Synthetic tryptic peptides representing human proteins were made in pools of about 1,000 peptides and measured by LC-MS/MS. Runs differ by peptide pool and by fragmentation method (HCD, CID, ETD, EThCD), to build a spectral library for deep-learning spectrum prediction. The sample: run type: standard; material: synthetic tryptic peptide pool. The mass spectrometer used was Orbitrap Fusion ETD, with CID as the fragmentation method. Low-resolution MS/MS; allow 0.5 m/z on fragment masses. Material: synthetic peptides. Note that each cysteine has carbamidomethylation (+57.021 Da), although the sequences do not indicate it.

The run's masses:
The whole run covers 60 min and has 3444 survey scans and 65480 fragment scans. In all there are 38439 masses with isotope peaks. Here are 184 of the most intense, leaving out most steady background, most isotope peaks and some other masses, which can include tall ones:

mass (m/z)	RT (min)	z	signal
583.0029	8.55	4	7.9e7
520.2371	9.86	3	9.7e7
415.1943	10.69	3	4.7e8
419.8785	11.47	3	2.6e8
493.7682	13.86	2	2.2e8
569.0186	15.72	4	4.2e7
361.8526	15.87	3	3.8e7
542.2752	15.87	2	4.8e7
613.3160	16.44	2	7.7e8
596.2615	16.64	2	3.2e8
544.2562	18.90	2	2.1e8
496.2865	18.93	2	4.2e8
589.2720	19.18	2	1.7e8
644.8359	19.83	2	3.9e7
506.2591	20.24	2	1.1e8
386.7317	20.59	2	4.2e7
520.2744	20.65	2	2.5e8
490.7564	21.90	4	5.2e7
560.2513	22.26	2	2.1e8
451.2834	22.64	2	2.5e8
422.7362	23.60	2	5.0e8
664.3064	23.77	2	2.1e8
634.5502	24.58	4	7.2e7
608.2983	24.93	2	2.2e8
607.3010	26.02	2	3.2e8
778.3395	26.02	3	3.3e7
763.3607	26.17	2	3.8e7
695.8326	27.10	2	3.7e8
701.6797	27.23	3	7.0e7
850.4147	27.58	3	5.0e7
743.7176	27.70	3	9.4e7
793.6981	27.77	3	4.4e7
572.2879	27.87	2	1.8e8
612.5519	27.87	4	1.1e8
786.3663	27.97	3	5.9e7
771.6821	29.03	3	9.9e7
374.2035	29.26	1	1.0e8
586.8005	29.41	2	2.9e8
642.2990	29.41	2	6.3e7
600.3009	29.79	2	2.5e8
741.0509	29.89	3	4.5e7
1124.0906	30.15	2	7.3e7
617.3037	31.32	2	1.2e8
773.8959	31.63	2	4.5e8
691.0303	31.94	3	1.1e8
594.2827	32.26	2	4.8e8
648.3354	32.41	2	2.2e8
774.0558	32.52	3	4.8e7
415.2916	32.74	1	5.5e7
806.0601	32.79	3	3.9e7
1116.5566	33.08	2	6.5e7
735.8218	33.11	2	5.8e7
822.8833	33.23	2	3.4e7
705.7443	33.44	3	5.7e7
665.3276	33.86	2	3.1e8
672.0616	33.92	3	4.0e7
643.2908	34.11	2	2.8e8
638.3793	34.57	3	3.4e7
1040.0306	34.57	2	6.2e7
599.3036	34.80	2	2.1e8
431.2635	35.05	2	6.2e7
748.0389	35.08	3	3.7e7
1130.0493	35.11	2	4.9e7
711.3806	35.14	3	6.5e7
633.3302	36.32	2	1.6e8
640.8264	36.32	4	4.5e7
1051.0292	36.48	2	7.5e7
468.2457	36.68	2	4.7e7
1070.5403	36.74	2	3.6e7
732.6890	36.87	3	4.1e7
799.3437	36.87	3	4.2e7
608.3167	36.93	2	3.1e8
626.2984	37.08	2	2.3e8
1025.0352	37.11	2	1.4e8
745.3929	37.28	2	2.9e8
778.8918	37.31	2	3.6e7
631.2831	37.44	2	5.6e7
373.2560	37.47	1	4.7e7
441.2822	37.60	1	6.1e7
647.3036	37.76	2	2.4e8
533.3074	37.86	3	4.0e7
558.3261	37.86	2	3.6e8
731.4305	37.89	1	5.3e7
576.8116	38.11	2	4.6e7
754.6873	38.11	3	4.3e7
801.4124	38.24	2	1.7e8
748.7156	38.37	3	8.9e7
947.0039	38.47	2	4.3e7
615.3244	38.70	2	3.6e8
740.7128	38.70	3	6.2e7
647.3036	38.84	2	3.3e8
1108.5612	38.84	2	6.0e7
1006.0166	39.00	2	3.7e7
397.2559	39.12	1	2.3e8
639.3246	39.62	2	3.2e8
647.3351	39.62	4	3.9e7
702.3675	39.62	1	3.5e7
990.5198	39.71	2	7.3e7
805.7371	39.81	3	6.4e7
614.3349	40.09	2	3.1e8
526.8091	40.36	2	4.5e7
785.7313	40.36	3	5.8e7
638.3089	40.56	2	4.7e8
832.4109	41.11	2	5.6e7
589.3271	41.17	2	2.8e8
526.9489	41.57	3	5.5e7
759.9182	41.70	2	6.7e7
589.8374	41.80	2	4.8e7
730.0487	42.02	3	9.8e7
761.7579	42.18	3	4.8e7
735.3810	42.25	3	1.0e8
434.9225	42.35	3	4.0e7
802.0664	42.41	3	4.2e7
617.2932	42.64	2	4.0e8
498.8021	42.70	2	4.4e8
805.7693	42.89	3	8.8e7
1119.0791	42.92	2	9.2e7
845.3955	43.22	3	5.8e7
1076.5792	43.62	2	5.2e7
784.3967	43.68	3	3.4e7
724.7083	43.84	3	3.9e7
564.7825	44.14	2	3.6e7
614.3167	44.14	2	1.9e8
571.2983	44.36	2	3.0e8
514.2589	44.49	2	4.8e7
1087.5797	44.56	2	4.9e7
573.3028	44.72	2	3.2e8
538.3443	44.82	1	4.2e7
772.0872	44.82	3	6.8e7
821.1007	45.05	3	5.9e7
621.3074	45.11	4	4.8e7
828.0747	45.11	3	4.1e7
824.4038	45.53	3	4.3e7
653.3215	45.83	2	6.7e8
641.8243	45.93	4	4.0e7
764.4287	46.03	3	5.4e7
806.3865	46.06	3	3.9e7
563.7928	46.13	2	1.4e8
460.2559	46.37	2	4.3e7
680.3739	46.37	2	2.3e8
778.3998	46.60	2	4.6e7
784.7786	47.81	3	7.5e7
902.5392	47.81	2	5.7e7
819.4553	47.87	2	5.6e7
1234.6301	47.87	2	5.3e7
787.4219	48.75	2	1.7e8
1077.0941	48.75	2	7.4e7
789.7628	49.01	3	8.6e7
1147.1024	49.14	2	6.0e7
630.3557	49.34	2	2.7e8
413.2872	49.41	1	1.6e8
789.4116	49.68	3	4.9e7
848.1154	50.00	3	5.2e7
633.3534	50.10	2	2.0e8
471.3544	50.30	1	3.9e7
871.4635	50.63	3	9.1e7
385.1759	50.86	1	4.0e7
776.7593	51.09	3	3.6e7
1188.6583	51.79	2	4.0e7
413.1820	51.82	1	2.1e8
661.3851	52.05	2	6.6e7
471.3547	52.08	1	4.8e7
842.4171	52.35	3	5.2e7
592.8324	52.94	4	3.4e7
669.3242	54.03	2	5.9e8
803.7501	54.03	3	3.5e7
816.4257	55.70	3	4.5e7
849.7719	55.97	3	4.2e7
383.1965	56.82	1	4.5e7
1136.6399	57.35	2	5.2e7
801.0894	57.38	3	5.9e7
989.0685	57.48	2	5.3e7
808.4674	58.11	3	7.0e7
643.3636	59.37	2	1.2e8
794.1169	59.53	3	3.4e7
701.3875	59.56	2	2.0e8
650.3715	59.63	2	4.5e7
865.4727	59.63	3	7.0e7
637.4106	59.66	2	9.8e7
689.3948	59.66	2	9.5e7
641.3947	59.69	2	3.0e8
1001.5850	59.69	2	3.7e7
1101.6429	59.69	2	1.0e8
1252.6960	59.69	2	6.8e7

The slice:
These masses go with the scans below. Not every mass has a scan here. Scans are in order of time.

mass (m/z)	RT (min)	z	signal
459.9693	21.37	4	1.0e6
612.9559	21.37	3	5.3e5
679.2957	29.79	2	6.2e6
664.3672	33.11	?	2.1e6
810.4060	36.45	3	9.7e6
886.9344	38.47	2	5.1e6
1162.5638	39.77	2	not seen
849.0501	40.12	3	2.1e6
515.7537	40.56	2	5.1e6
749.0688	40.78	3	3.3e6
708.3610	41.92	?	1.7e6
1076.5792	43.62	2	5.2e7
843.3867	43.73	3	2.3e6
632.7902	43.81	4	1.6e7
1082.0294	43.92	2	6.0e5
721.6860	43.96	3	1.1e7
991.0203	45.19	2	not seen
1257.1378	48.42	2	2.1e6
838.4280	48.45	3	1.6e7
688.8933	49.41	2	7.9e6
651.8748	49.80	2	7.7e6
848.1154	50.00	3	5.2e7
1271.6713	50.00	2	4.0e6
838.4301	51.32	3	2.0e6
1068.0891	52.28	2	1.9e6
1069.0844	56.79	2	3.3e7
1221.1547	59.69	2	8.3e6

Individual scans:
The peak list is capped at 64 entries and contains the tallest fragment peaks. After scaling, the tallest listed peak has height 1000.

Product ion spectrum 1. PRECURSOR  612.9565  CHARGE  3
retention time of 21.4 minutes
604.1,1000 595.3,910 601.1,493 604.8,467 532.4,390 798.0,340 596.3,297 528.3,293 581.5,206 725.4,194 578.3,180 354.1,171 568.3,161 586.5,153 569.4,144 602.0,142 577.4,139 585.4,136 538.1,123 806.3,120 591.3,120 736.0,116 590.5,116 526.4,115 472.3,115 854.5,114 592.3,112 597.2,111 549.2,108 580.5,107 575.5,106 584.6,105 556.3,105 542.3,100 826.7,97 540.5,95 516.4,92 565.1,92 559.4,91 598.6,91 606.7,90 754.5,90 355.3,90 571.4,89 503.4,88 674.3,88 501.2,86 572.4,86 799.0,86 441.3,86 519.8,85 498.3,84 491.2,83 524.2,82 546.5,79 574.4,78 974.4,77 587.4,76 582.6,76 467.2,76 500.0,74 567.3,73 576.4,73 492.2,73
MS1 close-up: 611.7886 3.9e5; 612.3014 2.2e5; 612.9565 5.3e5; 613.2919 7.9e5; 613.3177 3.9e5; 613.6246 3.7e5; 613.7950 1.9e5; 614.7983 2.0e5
Interpretation: LESHENALHDAEIACK
Confidence: 0.99
Fragment ions:
532.4: y14+++
798.0: y14++
578.3: b5-H2O
806.3: y7
472.3: y8++
516.4: b9++
754.5: y13++
491.2: y4
467.2: b4

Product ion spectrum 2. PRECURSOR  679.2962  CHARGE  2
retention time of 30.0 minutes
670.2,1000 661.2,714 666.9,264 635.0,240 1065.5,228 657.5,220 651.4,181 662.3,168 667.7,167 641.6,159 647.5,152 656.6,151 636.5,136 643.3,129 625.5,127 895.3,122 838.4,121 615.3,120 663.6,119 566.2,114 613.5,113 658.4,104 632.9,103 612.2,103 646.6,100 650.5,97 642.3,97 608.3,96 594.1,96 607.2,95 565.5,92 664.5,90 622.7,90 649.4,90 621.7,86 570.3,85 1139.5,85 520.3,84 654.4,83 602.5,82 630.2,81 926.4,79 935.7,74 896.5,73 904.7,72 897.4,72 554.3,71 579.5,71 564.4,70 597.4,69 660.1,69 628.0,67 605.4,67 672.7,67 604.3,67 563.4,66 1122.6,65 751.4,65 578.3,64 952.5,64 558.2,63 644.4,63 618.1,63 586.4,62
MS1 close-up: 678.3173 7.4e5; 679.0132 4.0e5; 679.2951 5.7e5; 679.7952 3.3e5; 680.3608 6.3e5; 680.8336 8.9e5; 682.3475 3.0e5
Interpretation: SYYSHLSGGLGCG
Confidence: 0.99
Fragment ions:
670.2: parent-H2O++
1065.5: b10
895.3: b8
838.4: b7
607.2: y7
520.3: y6
926.4: y10-H2O
896.5: b8 isotope
554.3: y11++
1122.6: b11
751.4: b6
952.5: b9

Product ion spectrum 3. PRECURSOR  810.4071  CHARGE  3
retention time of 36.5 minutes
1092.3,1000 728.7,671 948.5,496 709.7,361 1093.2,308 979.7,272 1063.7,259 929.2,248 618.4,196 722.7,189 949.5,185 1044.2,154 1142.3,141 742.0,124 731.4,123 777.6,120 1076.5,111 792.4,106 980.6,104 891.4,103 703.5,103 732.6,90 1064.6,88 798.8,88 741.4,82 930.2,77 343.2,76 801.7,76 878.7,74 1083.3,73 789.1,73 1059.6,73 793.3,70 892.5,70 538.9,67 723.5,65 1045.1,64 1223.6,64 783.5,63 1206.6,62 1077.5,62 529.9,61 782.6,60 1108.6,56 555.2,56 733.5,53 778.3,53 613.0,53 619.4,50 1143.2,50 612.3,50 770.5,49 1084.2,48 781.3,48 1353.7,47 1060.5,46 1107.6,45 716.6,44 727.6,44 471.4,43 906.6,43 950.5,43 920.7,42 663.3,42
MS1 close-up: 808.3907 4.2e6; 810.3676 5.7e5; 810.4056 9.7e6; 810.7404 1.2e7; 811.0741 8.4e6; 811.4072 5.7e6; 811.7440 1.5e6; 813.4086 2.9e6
Interpretation: VFGPATTQKEFFQGCIM[Oxidation]QPVK
Confidence: 0.99
Fragment ions:
1092.3: y19++
728.7: y19+++
948.5: y8
709.7: y18+++
979.7: y16++
1063.7: y18++
929.2: y15++
618.4: y5
949.5: y8 isotope
1044.2: b18++
1142.3: b20++
731.4: y6
777.6: y20+++
1076.5: y9
891.4: y7
741.4: b13++ or y12-H2O++
343.2: y3
878.7: y14++
1059.6: b10
892.5: y7 isotope
538.9: y9++
1223.6: y10
1206.6: b11
1077.5: y9 isotope
555.2: b6-H2O
619.4: y5 isotope
612.3: y10++
1353.7: b12
1060.5: b10 isotope
471.4: y4
906.6: b16++

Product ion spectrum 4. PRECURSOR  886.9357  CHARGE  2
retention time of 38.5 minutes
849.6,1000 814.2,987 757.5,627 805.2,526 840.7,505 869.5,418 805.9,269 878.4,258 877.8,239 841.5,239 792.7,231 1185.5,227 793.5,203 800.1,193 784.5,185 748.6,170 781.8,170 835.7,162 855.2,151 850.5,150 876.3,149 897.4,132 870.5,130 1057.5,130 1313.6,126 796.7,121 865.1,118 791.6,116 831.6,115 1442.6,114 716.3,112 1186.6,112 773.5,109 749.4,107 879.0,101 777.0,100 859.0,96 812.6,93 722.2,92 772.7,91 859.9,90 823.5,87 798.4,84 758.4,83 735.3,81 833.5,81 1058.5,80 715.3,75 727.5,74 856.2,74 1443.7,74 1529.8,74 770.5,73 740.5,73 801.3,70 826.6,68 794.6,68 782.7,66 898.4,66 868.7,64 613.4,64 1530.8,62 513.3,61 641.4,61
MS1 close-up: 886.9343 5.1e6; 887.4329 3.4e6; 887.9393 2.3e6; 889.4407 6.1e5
Interpretation: LDLRDNGLCGAGAEALAG
Confidence: 0.99
Fragment ions:
849.6: b17++
814.2: b16++
757.5: b15++
869.5: a8
877.8: parent-H2O++
1185.5: b11
784.5: b7
876.3: y10
897.4: b8
1057.5: b9
1313.6: b13
1442.6: b14
716.3: y9
1186.6: b11 isotope
1058.5: b9 isotope
727.5: b6
1443.7: b14 isotope
898.4: b8 isotope
613.4: b5
513.3: y6-H2O
641.4: y8-H2O

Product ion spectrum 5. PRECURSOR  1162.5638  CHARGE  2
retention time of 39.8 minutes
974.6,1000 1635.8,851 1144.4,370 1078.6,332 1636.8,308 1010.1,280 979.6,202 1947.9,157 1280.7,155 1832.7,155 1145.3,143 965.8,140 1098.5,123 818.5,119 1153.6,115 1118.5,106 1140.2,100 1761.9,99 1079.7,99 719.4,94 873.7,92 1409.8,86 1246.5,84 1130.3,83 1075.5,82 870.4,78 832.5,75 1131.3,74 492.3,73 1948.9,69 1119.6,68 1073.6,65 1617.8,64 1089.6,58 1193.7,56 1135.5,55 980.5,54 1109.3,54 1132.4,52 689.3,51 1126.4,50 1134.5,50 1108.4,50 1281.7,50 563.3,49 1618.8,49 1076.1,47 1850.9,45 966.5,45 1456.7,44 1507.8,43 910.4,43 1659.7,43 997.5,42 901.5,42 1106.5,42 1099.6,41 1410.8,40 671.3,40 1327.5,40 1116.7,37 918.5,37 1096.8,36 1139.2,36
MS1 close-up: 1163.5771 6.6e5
Interpretation: SSMAPSQPEESDVFLRAPFTK
Confidence: 0.99
Fragment ions:
974.6: y17++
1635.8: y14
1078.6: y9
1636.8: y14 isotope
1010.1: y18++
979.6: y8
1947.9: y17
1280.7: y11
1832.7: b17
965.8: y17-H2O++ or b18++
818.5: y14++
1153.6: parent-H2O++
1761.9: b16
1079.7: y9 isotope
719.4: y6
873.7: y15-H2O++
1409.8: y12
1246.5: b12
1075.5: y19++
832.5: y7
492.3: y4
1948.9: y17 isotope
1617.8: y14-H2O
1089.6: b20++
1193.7: y10
980.5: y8 isotope
689.3: b7
1281.7: y11 isotope
563.3: y5
1850.9: y16
1410.8: y12 isotope
671.3: b7-H2O
1327.5: b13-H2O

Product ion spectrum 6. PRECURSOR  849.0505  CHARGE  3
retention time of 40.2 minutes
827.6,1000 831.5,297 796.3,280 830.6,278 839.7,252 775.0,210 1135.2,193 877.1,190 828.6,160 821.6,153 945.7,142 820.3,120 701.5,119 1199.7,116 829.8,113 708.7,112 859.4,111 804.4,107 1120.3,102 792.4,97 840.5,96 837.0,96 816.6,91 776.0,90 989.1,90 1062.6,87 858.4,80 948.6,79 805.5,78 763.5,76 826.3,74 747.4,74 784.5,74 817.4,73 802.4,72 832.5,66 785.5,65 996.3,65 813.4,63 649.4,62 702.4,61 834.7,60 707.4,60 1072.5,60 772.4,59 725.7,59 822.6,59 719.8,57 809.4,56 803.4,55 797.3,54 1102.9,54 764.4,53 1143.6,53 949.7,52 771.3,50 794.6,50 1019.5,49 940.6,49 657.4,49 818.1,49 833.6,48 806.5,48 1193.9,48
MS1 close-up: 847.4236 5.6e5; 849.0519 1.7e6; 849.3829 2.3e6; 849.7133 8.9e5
Interpretation: SAFDM[Oxidation]SHGFFPREPICPFEEK isolated at M+1
Confidence: 0.99
Fragment ions:
796.3: y19+++
775.0: y12++
1135.2: b19++
877.1: y14++
945.7: y15++
701.5: y11++
1199.7: b20++
859.4: b15-H2O++
1120.3: y18++
792.4: b7 or y6-NH3
989.1: y16++
1062.6: y17++
996.3: b9
649.4: y5
809.4: y6
1143.6: b10
1019.5: y8

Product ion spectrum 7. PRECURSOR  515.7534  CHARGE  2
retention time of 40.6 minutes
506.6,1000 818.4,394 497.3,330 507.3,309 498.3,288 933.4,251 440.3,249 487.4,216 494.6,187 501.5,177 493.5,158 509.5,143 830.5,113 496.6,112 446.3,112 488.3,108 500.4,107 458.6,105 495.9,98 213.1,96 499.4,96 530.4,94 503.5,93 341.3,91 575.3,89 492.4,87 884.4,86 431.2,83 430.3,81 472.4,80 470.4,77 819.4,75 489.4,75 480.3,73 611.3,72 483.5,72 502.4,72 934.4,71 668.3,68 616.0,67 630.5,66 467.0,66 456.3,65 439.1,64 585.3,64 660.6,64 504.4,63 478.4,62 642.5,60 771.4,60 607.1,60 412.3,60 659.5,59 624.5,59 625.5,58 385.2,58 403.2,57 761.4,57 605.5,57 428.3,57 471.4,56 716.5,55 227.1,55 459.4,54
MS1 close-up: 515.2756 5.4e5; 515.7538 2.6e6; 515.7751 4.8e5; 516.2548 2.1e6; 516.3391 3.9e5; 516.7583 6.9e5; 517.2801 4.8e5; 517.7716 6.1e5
Interpretation: PDGWEWIK
Confidence: 0.99
Fragment ions:
506.6: parent-H2O++
818.4: y6
933.4: y7
446.3: y3
213.1: b2
575.3: y4
884.4: b7
819.4: y6 isotope
934.4: y7 isotope
456.3: b4
585.3: b5
771.4: b6
761.4: y5

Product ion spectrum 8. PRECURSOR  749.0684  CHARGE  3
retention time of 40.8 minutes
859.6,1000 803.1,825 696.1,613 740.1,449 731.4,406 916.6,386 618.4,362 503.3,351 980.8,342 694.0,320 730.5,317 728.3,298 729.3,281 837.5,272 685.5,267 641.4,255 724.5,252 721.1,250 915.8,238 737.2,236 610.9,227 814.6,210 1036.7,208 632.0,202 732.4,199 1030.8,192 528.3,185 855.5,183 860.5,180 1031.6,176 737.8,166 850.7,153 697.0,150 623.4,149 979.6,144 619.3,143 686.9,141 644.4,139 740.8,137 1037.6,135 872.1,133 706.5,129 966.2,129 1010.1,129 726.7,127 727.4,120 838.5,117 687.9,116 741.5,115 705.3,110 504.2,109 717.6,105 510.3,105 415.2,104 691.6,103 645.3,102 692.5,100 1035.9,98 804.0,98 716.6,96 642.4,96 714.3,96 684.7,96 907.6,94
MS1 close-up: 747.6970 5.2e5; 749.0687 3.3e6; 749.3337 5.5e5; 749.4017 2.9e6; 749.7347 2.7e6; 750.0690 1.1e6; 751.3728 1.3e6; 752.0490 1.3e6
Interpretation: ATLEILTLKDCQIQDSQLR
Confidence: 0.99
Fragment ions:
859.6: y7 or y14++
803.1: y13++
696.1: y11++
618.4: y5
503.3: y4
980.8: y16++
694.0: b12++
641.4: b6
724.5: b7-H2O
915.8: b16++ or y15++
814.6: b14++
632.0: y10++
528.3: b5
855.5: b8
979.6: b17++
619.3: y5 isotope
872.1: b15++
504.2: y4 isotope
510.3: b5-H2O
415.2: b4
642.4: b6 isotope

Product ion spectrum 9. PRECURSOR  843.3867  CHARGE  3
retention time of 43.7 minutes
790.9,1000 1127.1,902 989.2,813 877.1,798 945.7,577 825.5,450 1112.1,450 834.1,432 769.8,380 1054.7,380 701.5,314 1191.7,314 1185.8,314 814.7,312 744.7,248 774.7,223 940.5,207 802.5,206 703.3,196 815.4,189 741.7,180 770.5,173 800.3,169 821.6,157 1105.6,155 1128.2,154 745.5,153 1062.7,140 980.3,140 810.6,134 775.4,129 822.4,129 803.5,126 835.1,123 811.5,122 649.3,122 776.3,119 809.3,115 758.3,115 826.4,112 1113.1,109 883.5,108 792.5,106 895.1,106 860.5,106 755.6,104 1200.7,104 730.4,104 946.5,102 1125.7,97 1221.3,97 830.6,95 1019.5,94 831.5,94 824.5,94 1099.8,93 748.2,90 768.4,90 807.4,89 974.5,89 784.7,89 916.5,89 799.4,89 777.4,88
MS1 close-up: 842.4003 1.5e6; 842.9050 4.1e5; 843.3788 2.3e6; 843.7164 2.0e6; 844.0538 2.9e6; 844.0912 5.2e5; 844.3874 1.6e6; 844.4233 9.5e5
Interpretation: SAFDMSHGFFPREPICPFEEK
Confidence: 0.99
Fragment ions:
790.9: y19+++
1127.1: b19++
989.2: y16++ or b17++
877.1: y14++
945.7: y15++
1112.1: y18++
1054.7: y17++
701.5: y11++
1191.7: b20++
1185.8: y19++
814.7: y20+++
940.5: b16++
1062.7: b18++
649.3: y5
809.3: y6
758.3: b7-H2O
860.5: b15++
755.6: b13++
1221.3: y20++
1019.5: y8

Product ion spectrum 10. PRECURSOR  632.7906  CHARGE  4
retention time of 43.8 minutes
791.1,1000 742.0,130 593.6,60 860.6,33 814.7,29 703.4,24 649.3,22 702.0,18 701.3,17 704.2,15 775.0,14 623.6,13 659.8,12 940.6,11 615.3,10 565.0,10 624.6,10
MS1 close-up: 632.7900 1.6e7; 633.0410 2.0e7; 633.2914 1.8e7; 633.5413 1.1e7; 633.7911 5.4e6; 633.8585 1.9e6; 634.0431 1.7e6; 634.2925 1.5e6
Same neutral mass as scan 9, at another charge and at about the same time. Recurring here: that scan's b15++, y5, y19+++ and y20+++.
Interpretation: SAFDMSHGFFPREPICPFEEK
Confidence: 0.90
Fragment ions:
791.1: y19+++
742.0: y18+++
860.6: b15++
814.7: y20+++
703.4: y17+++
649.3: y5

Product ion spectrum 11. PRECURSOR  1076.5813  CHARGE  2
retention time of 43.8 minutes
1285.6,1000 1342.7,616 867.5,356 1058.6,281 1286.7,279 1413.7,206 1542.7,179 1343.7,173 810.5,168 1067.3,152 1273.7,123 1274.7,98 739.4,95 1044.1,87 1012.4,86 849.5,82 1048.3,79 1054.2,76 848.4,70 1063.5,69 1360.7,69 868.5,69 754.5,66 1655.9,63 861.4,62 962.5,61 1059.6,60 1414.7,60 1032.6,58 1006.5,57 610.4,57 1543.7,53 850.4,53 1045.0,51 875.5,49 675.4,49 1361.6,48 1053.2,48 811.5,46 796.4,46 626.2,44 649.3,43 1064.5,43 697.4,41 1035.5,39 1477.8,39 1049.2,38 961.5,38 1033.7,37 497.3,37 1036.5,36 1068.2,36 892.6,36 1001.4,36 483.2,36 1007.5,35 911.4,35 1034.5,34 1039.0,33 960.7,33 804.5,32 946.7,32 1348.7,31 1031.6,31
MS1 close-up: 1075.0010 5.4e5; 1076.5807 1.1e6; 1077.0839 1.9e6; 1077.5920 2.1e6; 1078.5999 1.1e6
Interpretation: AALLQIEAGPPESAESTNILK
Confidence: 0.99
Fragment ions:
1285.6: y12
1342.7: y13
867.5: b9
1286.7: y12 isotope
1413.7: y14
1542.7: y15
1343.7: y13 isotope
810.5: b8
1067.3: parent-H2O++
739.4: b7
849.5: b9-H2O
868.5: b9 isotope
1655.9: y16
962.5: y9
1414.7: y14 isotope
610.4: b6
1543.7: y15 isotope
875.5: y8
675.4: y6
811.5: b8 isotope
1477.8: b15
497.3: b5
892.6: y17++
804.5: y7
1348.7: b14

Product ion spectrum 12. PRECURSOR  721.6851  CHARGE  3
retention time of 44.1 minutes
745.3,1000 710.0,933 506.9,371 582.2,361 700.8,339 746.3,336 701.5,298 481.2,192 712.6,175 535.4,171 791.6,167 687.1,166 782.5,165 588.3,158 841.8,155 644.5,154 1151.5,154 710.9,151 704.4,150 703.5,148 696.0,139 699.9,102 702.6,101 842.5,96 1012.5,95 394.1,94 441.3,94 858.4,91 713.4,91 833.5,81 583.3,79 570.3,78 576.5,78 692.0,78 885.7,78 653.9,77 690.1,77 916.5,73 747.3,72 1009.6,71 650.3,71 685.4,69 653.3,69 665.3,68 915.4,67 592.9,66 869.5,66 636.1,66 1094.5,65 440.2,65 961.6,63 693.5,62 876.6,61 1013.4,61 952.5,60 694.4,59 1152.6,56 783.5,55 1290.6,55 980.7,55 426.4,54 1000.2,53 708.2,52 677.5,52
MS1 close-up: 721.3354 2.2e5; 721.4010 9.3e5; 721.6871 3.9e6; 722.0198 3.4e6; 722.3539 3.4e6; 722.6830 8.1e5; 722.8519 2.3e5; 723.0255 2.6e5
Interpretation: KLALGSFFDDGPGIYTSCSK
Confidence: 0.99
Fragment ions:
745.3: y6
710.0: b14++
506.9: y9++
582.2: y5
700.8: b14-H2O++
746.3: y6 isotope
481.2: y4
535.4: y10++
791.6: b15++
782.5: b15-H2O++
841.8: b16++
644.5: b13-H2O++
1151.5: b11
1012.5: y9
394.1: y3
858.4: y7
583.3: y5 isotope
570.3: b6
885.7: b17++
650.3: y12++
653.3: b13++
915.4: y8
592.9: y11++
869.5: y16++
1094.5: b10
1013.4: y9 isotope
1152.6: b11 isotope
426.4: b4

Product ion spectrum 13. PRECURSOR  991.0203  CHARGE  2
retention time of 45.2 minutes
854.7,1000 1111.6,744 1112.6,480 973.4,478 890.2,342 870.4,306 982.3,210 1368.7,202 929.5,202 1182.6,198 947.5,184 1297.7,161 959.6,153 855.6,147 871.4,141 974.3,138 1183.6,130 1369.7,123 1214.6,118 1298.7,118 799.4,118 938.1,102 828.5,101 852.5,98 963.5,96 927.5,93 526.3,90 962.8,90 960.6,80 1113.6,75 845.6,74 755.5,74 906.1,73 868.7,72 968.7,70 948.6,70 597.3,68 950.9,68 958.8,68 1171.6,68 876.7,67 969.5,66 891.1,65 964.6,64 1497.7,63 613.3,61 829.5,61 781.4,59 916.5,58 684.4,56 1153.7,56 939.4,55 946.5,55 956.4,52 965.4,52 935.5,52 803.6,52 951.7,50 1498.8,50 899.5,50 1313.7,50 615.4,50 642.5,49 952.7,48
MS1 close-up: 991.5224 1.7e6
Interpretation: unassigned

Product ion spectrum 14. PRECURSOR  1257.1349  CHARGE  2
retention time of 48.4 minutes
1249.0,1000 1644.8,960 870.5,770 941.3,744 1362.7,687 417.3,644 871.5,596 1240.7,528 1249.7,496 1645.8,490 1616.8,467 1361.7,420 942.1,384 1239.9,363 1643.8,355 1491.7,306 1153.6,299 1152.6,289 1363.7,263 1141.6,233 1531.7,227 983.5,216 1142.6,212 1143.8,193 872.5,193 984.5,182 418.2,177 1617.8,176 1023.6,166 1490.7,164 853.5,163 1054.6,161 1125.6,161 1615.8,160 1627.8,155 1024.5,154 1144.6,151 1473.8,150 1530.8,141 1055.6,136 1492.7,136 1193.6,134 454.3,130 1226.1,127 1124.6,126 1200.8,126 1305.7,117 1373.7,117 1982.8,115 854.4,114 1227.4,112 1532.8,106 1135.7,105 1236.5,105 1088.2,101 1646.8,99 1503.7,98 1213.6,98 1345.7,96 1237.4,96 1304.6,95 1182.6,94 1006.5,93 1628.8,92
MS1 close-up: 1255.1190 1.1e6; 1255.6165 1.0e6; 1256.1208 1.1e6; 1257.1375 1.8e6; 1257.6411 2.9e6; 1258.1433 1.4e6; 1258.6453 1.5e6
Interpretation: NLLYEYAREGYSALPQLDIER
Confidence: 0.99
Fragment ions:
1249.0: parent-NH3++
870.5: y7
941.3: y16++
417.3: y3
1361.7: y12
1643.8: b14
1152.6: b9
1141.6: y10
983.5: y8
1142.6: y10 isotope
418.2: y3 isotope
1023.6: b8
1490.7: y13
853.5: y7-NH3
1054.6: y9
1615.8: a14
1473.8: y13-NH3
1530.8: b13
1055.6: y9 isotope
1124.6: a9 or y10-NH3
854.4: y7-NH3 isotope
1135.7: b9-NH3
1646.8: y14
1304.6: y11
1006.5: b8-NH3

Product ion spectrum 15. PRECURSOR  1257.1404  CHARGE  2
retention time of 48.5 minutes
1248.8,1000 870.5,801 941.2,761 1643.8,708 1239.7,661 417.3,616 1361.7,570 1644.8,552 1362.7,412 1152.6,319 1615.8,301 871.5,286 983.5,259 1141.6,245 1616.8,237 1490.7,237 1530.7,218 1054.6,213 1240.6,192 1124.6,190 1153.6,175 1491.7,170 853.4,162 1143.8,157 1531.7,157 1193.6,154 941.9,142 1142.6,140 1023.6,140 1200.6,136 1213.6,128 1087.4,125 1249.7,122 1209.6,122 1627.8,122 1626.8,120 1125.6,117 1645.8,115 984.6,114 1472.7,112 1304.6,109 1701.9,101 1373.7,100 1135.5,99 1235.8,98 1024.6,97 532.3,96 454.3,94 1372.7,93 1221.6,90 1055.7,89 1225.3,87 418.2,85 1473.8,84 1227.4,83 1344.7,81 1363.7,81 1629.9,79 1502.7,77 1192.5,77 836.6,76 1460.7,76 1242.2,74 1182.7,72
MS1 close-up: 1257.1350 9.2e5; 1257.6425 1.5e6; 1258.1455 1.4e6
The same precursor as scan 14 and at about the same time. The peaks in common include that scan's y7, y8, y9, y10, y11, y12, y13 and y16++.
Interpretation: NLLYEYAREGYSALPQLDIER
Confidence: 0.99
Fragment ions:
870.5: y7
941.2: y16++
1643.8: b14
417.3: y3
1361.7: y12
1644.8: b14 isotope
1362.7: y12 isotope
1152.6: b9
1615.8: a14
871.5: y7 isotope
983.5: y8
1141.6: y10
1490.7: y13
1530.7: b13
1054.6: y9
1124.6: a9 or y10-NH3
1153.6: b9 isotope
1491.7: y13 isotope
853.4: y7-NH3
1143.8: y19++
1531.7: b13 isotope
1142.6: y10 isotope
1023.6: b8
1209.6: b10
1627.8: b14-NH3 isotope
1626.8: b14-NH3
984.6: y8 isotope
1472.7: y13-H2O
1304.6: y11
1373.7: b11 isotope
1135.5: b9-NH3
1024.6: b8 isotope
532.3: y4
1372.7: b11
1055.7: y9 isotope
418.2: y3 isotope
1344.7: y12-NH3 or a11
1629.9: y14-NH3
1502.7: a13
1192.5: b10-NH3

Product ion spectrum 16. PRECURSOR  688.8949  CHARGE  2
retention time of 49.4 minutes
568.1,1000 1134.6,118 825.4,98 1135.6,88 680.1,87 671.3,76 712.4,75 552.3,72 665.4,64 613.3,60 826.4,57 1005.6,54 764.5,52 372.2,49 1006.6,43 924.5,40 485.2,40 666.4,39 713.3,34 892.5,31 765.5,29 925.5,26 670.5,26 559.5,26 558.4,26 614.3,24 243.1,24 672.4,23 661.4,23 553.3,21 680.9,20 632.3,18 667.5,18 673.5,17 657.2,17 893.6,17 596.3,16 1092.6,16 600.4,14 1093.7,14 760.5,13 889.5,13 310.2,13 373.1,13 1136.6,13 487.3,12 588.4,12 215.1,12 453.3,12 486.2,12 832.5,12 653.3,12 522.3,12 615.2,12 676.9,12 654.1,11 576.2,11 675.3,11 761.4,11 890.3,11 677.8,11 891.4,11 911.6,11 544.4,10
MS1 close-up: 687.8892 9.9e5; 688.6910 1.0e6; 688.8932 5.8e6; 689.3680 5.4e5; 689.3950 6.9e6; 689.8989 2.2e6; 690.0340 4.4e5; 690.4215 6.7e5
Interpretation: LEPLVLVQLSEH
Confidence: 0.99
Fragment ions:
568.1: y10++
1134.6: y10
825.4: y7
1135.6: y10 isotope
680.1: parent-H2O++
712.4: y6
552.3: b5
665.4: b6
613.3: y5
826.4: y7 isotope
1005.6: b9
764.5: b7
372.2: y3
1006.6: b9 isotope
924.5: y8
485.2: y4
713.3: y6 isotope
892.5: b8
765.5: b7 isotope
925.5: y8 isotope
614.3: y5 isotope
243.1: b2
553.3: b5 isotope
893.6: b8 isotope
373.1: y3 isotope
486.2: y4 isotope

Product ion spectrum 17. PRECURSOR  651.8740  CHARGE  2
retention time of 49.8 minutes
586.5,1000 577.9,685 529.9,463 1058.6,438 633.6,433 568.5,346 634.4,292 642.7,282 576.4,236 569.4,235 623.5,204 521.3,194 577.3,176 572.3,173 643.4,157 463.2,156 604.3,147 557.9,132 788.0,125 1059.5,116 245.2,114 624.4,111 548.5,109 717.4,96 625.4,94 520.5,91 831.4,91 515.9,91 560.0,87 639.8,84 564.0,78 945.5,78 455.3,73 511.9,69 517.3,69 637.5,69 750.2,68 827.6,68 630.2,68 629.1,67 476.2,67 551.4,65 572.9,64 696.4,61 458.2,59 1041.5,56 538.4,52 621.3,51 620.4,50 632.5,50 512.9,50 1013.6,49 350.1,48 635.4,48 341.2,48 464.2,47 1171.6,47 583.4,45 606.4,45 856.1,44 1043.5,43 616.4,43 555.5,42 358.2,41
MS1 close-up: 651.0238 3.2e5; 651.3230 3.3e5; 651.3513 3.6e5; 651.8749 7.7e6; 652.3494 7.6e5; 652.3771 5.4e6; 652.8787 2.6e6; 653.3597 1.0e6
Interpretation: STTWKLNNLLL
Confidence: 0.99
Fragment ions:
586.5: y5
529.9: b9++
1058.6: b9
576.4: a5
604.3: b5
557.9: y9++
1059.5: b9 isotope
245.2: y2
717.4: b6
831.4: b7
945.5: b8
455.3: y4-NH3
827.6: y7
476.2: b4
458.2: b4-H2O
1041.5: b9-NH3
1013.6: y8
1171.6: b10
358.2: y3

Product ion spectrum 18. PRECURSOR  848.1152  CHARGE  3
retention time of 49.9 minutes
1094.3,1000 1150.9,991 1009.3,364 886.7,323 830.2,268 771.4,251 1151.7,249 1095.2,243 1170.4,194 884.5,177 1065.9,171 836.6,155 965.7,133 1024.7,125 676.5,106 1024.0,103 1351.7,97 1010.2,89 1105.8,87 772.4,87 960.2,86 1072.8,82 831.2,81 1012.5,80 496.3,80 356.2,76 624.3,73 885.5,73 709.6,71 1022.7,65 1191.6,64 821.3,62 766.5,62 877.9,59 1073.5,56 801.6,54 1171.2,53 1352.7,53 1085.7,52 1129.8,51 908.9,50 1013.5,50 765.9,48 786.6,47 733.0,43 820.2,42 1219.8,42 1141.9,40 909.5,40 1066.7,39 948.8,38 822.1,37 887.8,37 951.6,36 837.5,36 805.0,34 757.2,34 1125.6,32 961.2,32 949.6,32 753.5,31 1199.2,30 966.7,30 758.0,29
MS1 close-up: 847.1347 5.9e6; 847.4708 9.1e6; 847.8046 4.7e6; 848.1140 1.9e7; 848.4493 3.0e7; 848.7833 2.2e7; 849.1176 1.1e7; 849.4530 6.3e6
Interpretation: NQLGLSLQSHLPELQLFQYEGK
Confidence: 0.99
Fragment ions:
1094.3: y19++
1150.9: y20++
1009.3: y17++
886.7: b16++
830.2: b15++
771.4: y6
1170.4: b20++
884.5: y7
1065.9: y18++
965.7: y16++
676.5: y11++
1024.0: b18++
1351.7: y11
1105.8: b19++
772.4: y6 isotope
960.2: b17++
1012.5: y8
496.3: y4
356.2: b3
624.3: y5
885.5: y7 isotope
1191.6: b11
801.6: y13++
1352.7: y11 isotope
908.9: y15++
1013.5: y8 isotope
765.9: b14++
733.0: y12++
1125.6: y9

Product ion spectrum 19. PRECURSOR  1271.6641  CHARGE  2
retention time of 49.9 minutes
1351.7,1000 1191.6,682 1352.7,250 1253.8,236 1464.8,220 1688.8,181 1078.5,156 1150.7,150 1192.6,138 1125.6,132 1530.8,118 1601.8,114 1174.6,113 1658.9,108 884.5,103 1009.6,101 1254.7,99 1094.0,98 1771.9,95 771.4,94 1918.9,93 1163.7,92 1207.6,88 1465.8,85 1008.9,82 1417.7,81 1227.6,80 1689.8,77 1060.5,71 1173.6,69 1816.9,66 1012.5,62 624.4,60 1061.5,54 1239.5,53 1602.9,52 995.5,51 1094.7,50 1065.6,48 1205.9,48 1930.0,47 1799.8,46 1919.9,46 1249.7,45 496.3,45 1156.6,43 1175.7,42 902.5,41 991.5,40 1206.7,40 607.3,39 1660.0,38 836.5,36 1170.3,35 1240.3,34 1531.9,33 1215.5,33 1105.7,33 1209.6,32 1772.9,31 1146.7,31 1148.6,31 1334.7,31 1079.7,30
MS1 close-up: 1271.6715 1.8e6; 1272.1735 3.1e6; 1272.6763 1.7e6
Same neutral mass as scan 18, in a different charge state and at about the same time. The peaks in common include that scan's y7, y8, y9, y11, y17++, y18++, y19++ and y20++.
Interpretation: NQLGLSLQSHLPELQLFQYEGK
Confidence: 0.99
Fragment ions:
1351.7: y11
1191.6: b11
1352.7: y11 isotope
1464.8: y12
1688.8: y14
1078.5: b10
1150.7: y20++
1192.6: b11 isotope
1125.6: y9
1530.8: b14
1601.8: y13
1174.6: b11-NH3
1658.9: b15
884.5: y7
1094.0: y19++
1771.9: b16
771.4: y6
1918.9: b17
1163.7: a11
1465.8: y12 isotope
1008.9: y17++
1417.7: b13
1689.8: y14 isotope
1060.5: b10-H2O
1173.6: b11-H2O
1816.9: y15
1012.5: y8
624.4: y5
1602.9: y13 isotope
995.5: y8-NH3
1065.6: y18++
1930.0: y16
1799.8: y15-NH3
1919.9: b17 isotope
496.3: y4
1175.7: b11-NH3 isotope
607.3: y5-NH3
1660.0: b15 isotope
836.5: b8-H2O
1531.9: b14 isotope
1105.7: b19++
1772.9: b16 isotope
1334.7: y11-NH3
1079.7: b10 isotope

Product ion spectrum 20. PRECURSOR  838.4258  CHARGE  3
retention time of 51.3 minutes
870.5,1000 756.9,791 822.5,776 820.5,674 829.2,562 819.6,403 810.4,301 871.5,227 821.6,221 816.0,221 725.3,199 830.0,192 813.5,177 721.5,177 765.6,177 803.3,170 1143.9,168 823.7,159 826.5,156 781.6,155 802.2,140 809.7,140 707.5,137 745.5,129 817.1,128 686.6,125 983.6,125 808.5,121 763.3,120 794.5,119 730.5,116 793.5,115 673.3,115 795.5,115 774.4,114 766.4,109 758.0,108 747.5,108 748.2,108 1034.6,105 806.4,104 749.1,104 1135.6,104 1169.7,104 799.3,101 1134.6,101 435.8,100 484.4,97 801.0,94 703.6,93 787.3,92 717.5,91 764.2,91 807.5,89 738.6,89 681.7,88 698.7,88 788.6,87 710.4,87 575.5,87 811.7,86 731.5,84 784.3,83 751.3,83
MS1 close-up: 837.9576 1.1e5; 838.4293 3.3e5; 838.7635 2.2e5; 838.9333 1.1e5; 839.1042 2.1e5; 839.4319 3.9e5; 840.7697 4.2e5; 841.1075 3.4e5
The same neutral mass as scan 15, in a different charge state, but 3 min later. The peaks in common include scan 15's y7, y8 and y19++.
Interpretation: NLLYEYAREGYSALPQLDIER
Confidence: 0.90
Fragment ions:
870.5: y7
756.9: b13-H2O++ or y19-H2O+++
822.5: b14++
871.5: y7 isotope
1143.9: y19++
983.6: y8
730.5: b12++
1134.6: b9-H2O or y19-H2O++
681.7: y12++

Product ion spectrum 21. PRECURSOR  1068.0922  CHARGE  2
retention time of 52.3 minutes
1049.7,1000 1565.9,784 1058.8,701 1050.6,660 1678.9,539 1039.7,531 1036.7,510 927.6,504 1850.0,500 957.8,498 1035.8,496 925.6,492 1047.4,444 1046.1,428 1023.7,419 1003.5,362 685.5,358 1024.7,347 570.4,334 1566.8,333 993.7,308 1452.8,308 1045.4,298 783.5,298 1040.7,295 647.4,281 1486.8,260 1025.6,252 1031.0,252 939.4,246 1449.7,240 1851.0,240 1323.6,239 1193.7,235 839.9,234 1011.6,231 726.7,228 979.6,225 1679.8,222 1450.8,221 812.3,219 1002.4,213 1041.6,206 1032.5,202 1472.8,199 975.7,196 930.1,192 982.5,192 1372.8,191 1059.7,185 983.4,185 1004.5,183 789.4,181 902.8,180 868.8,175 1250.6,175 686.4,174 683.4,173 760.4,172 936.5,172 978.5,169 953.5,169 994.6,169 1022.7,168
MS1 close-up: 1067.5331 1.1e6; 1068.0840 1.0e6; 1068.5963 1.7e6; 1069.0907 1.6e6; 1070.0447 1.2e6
Interpretation: IIMAAYPAGHSVQLILGNPGL
Confidence: 0.99
Fragment ions:
1565.9: b15
1058.8: parent-H2O++
1678.9: b16
1850.0: b18
925.6: b18++
1023.7: y10
1024.7: y10 isotope
570.4: y6
1566.8: b15 isotope
1452.8: b14
783.5: b15++
1025.6: b10
1851.0: b18 isotope
1193.7: b12-H2O
1011.6: y20++
1679.8: b16 isotope
1472.8: y15
683.4: y7
760.4: b7

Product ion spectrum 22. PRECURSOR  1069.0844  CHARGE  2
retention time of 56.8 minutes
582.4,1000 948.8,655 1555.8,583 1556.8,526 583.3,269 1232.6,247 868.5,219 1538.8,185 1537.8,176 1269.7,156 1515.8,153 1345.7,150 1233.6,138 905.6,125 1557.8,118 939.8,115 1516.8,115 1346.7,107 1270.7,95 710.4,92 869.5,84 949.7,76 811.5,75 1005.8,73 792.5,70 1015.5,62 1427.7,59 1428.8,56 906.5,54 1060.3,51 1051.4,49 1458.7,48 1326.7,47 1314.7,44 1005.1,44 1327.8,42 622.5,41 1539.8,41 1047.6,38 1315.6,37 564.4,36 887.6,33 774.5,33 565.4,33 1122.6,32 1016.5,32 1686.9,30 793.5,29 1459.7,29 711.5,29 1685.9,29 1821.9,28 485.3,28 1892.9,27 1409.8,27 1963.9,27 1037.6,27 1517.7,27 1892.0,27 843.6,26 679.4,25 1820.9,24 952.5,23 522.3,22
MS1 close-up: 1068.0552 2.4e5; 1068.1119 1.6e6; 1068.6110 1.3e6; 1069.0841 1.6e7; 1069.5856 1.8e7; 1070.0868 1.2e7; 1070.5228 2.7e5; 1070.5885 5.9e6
Interpretation: GALPLGLGLLCGFGTQPPAAAR
Confidence: 0.99
Fragment ions:
582.4: y6
948.8: y19++
1555.8: b16
1556.8: b16 isotope
583.3: y6 isotope
1232.6: y12
868.5: y9
1538.8: b16-NH3
1537.8: b16-H2O
1269.7: b13
1515.8: y15
1345.7: y13
1233.6: y12 isotope
905.6: b10
1516.8: y15 isotope
1346.7: y13 isotope
1270.7: b13 isotope
710.4: y7
869.5: y9 isotope
811.5: y8
792.5: b9
1015.5: y10
1427.7: b15
1428.8: b15 isotope
906.5: b10 isotope
1060.3: parent-H2O++
1458.7: y14
1326.7: b14
1005.1: y20++
622.5: b7
1539.8: b16-NH3 isotope
1047.6: b11-H2O
564.4: y6-H2O
887.6: b10-H2O
774.5: b9-H2O
1122.6: b12
1016.5: y10 isotope
1686.9: y17 isotope
1459.7: y14 isotope
711.5: y7 isotope
1685.9: y17
1821.9: b19 isotope
485.3: y5
1892.9: b20 isotope
1409.8: b15-H2O
1037.6: a11
1892.0: b20
843.6: y17++
679.4: b8
1820.9: b19

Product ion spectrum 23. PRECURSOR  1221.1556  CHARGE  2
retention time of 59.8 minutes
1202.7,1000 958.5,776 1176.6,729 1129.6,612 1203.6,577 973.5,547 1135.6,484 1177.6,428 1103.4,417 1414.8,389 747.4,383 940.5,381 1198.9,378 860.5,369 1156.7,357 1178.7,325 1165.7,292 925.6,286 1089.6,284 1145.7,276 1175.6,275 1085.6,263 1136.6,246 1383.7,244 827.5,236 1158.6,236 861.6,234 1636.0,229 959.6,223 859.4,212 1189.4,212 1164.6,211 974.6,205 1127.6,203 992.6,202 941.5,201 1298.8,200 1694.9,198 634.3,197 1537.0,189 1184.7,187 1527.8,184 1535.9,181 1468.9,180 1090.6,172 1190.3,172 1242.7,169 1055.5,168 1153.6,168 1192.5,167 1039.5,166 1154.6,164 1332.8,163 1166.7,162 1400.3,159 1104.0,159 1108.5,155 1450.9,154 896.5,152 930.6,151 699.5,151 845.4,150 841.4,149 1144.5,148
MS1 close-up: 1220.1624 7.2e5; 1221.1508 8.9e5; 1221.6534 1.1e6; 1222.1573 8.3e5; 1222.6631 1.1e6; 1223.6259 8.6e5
Interpretation: ELDLSLNELGDLGVLLLCEGLR
Confidence: 0.90
Fragment ions:
1129.6: y10
973.5: y8
1414.8: y13
747.4: y6
860.5: y7
1156.7: y21++
861.6: y7 isotope
974.6: y8 isotope
1694.9: b16
634.3: y5
1527.8: y14
1468.9: b14
1242.7: y11
896.5: b8-H2O

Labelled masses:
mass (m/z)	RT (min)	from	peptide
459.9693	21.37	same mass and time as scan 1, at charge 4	LESHENALHDAEIACK
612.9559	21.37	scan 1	LESHENALHDAEIACK
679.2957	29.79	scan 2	SYYSHLSGGLGCG
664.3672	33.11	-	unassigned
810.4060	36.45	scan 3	VFGPATTQKEFFQGCIM[Oxidation]QPVK
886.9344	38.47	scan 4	LDLRDNGLCGAGAEALAG
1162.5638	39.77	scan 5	SSMAPSQPEESDVFLRAPFTK
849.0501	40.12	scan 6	SAFDM[Oxidation]SHGFFPREPICPFEEK isolated at M+1
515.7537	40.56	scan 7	PDGWEWIK
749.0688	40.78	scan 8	ATLEILTLKDCQIQDSQLR
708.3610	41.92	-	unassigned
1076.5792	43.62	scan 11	AALLQIEAGPPESAESTNILK
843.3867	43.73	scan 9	SAFDMSHGFFPREPICPFEEK
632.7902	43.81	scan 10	SAFDMSHGFFPREPICPFEEK
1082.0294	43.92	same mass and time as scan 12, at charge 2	KLALGSFFDDGPGIYTSCSK
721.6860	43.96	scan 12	KLALGSFFDDGPGIYTSCSK
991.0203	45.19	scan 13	unassigned
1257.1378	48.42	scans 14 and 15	NLLYEYAREGYSALPQLDIER
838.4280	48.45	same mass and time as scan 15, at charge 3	NLLYEYAREGYSALPQLDIER
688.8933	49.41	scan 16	LEPLVLVQLSEH
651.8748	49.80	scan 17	STTWKLNNLLL
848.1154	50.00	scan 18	NQLGLSLQSHLPELQLFQYEGK
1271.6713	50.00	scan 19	NQLGLSLQSHLPELQLFQYEGK
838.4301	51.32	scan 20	NLLYEYAREGYSALPQLDIER
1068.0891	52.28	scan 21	IIMAAYPAGHSVQLILGNPGL
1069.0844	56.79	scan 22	GALPLGLGLLCGFGTQPPAAAR
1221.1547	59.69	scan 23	ELDLSLNELGDLGVLLLCEGLR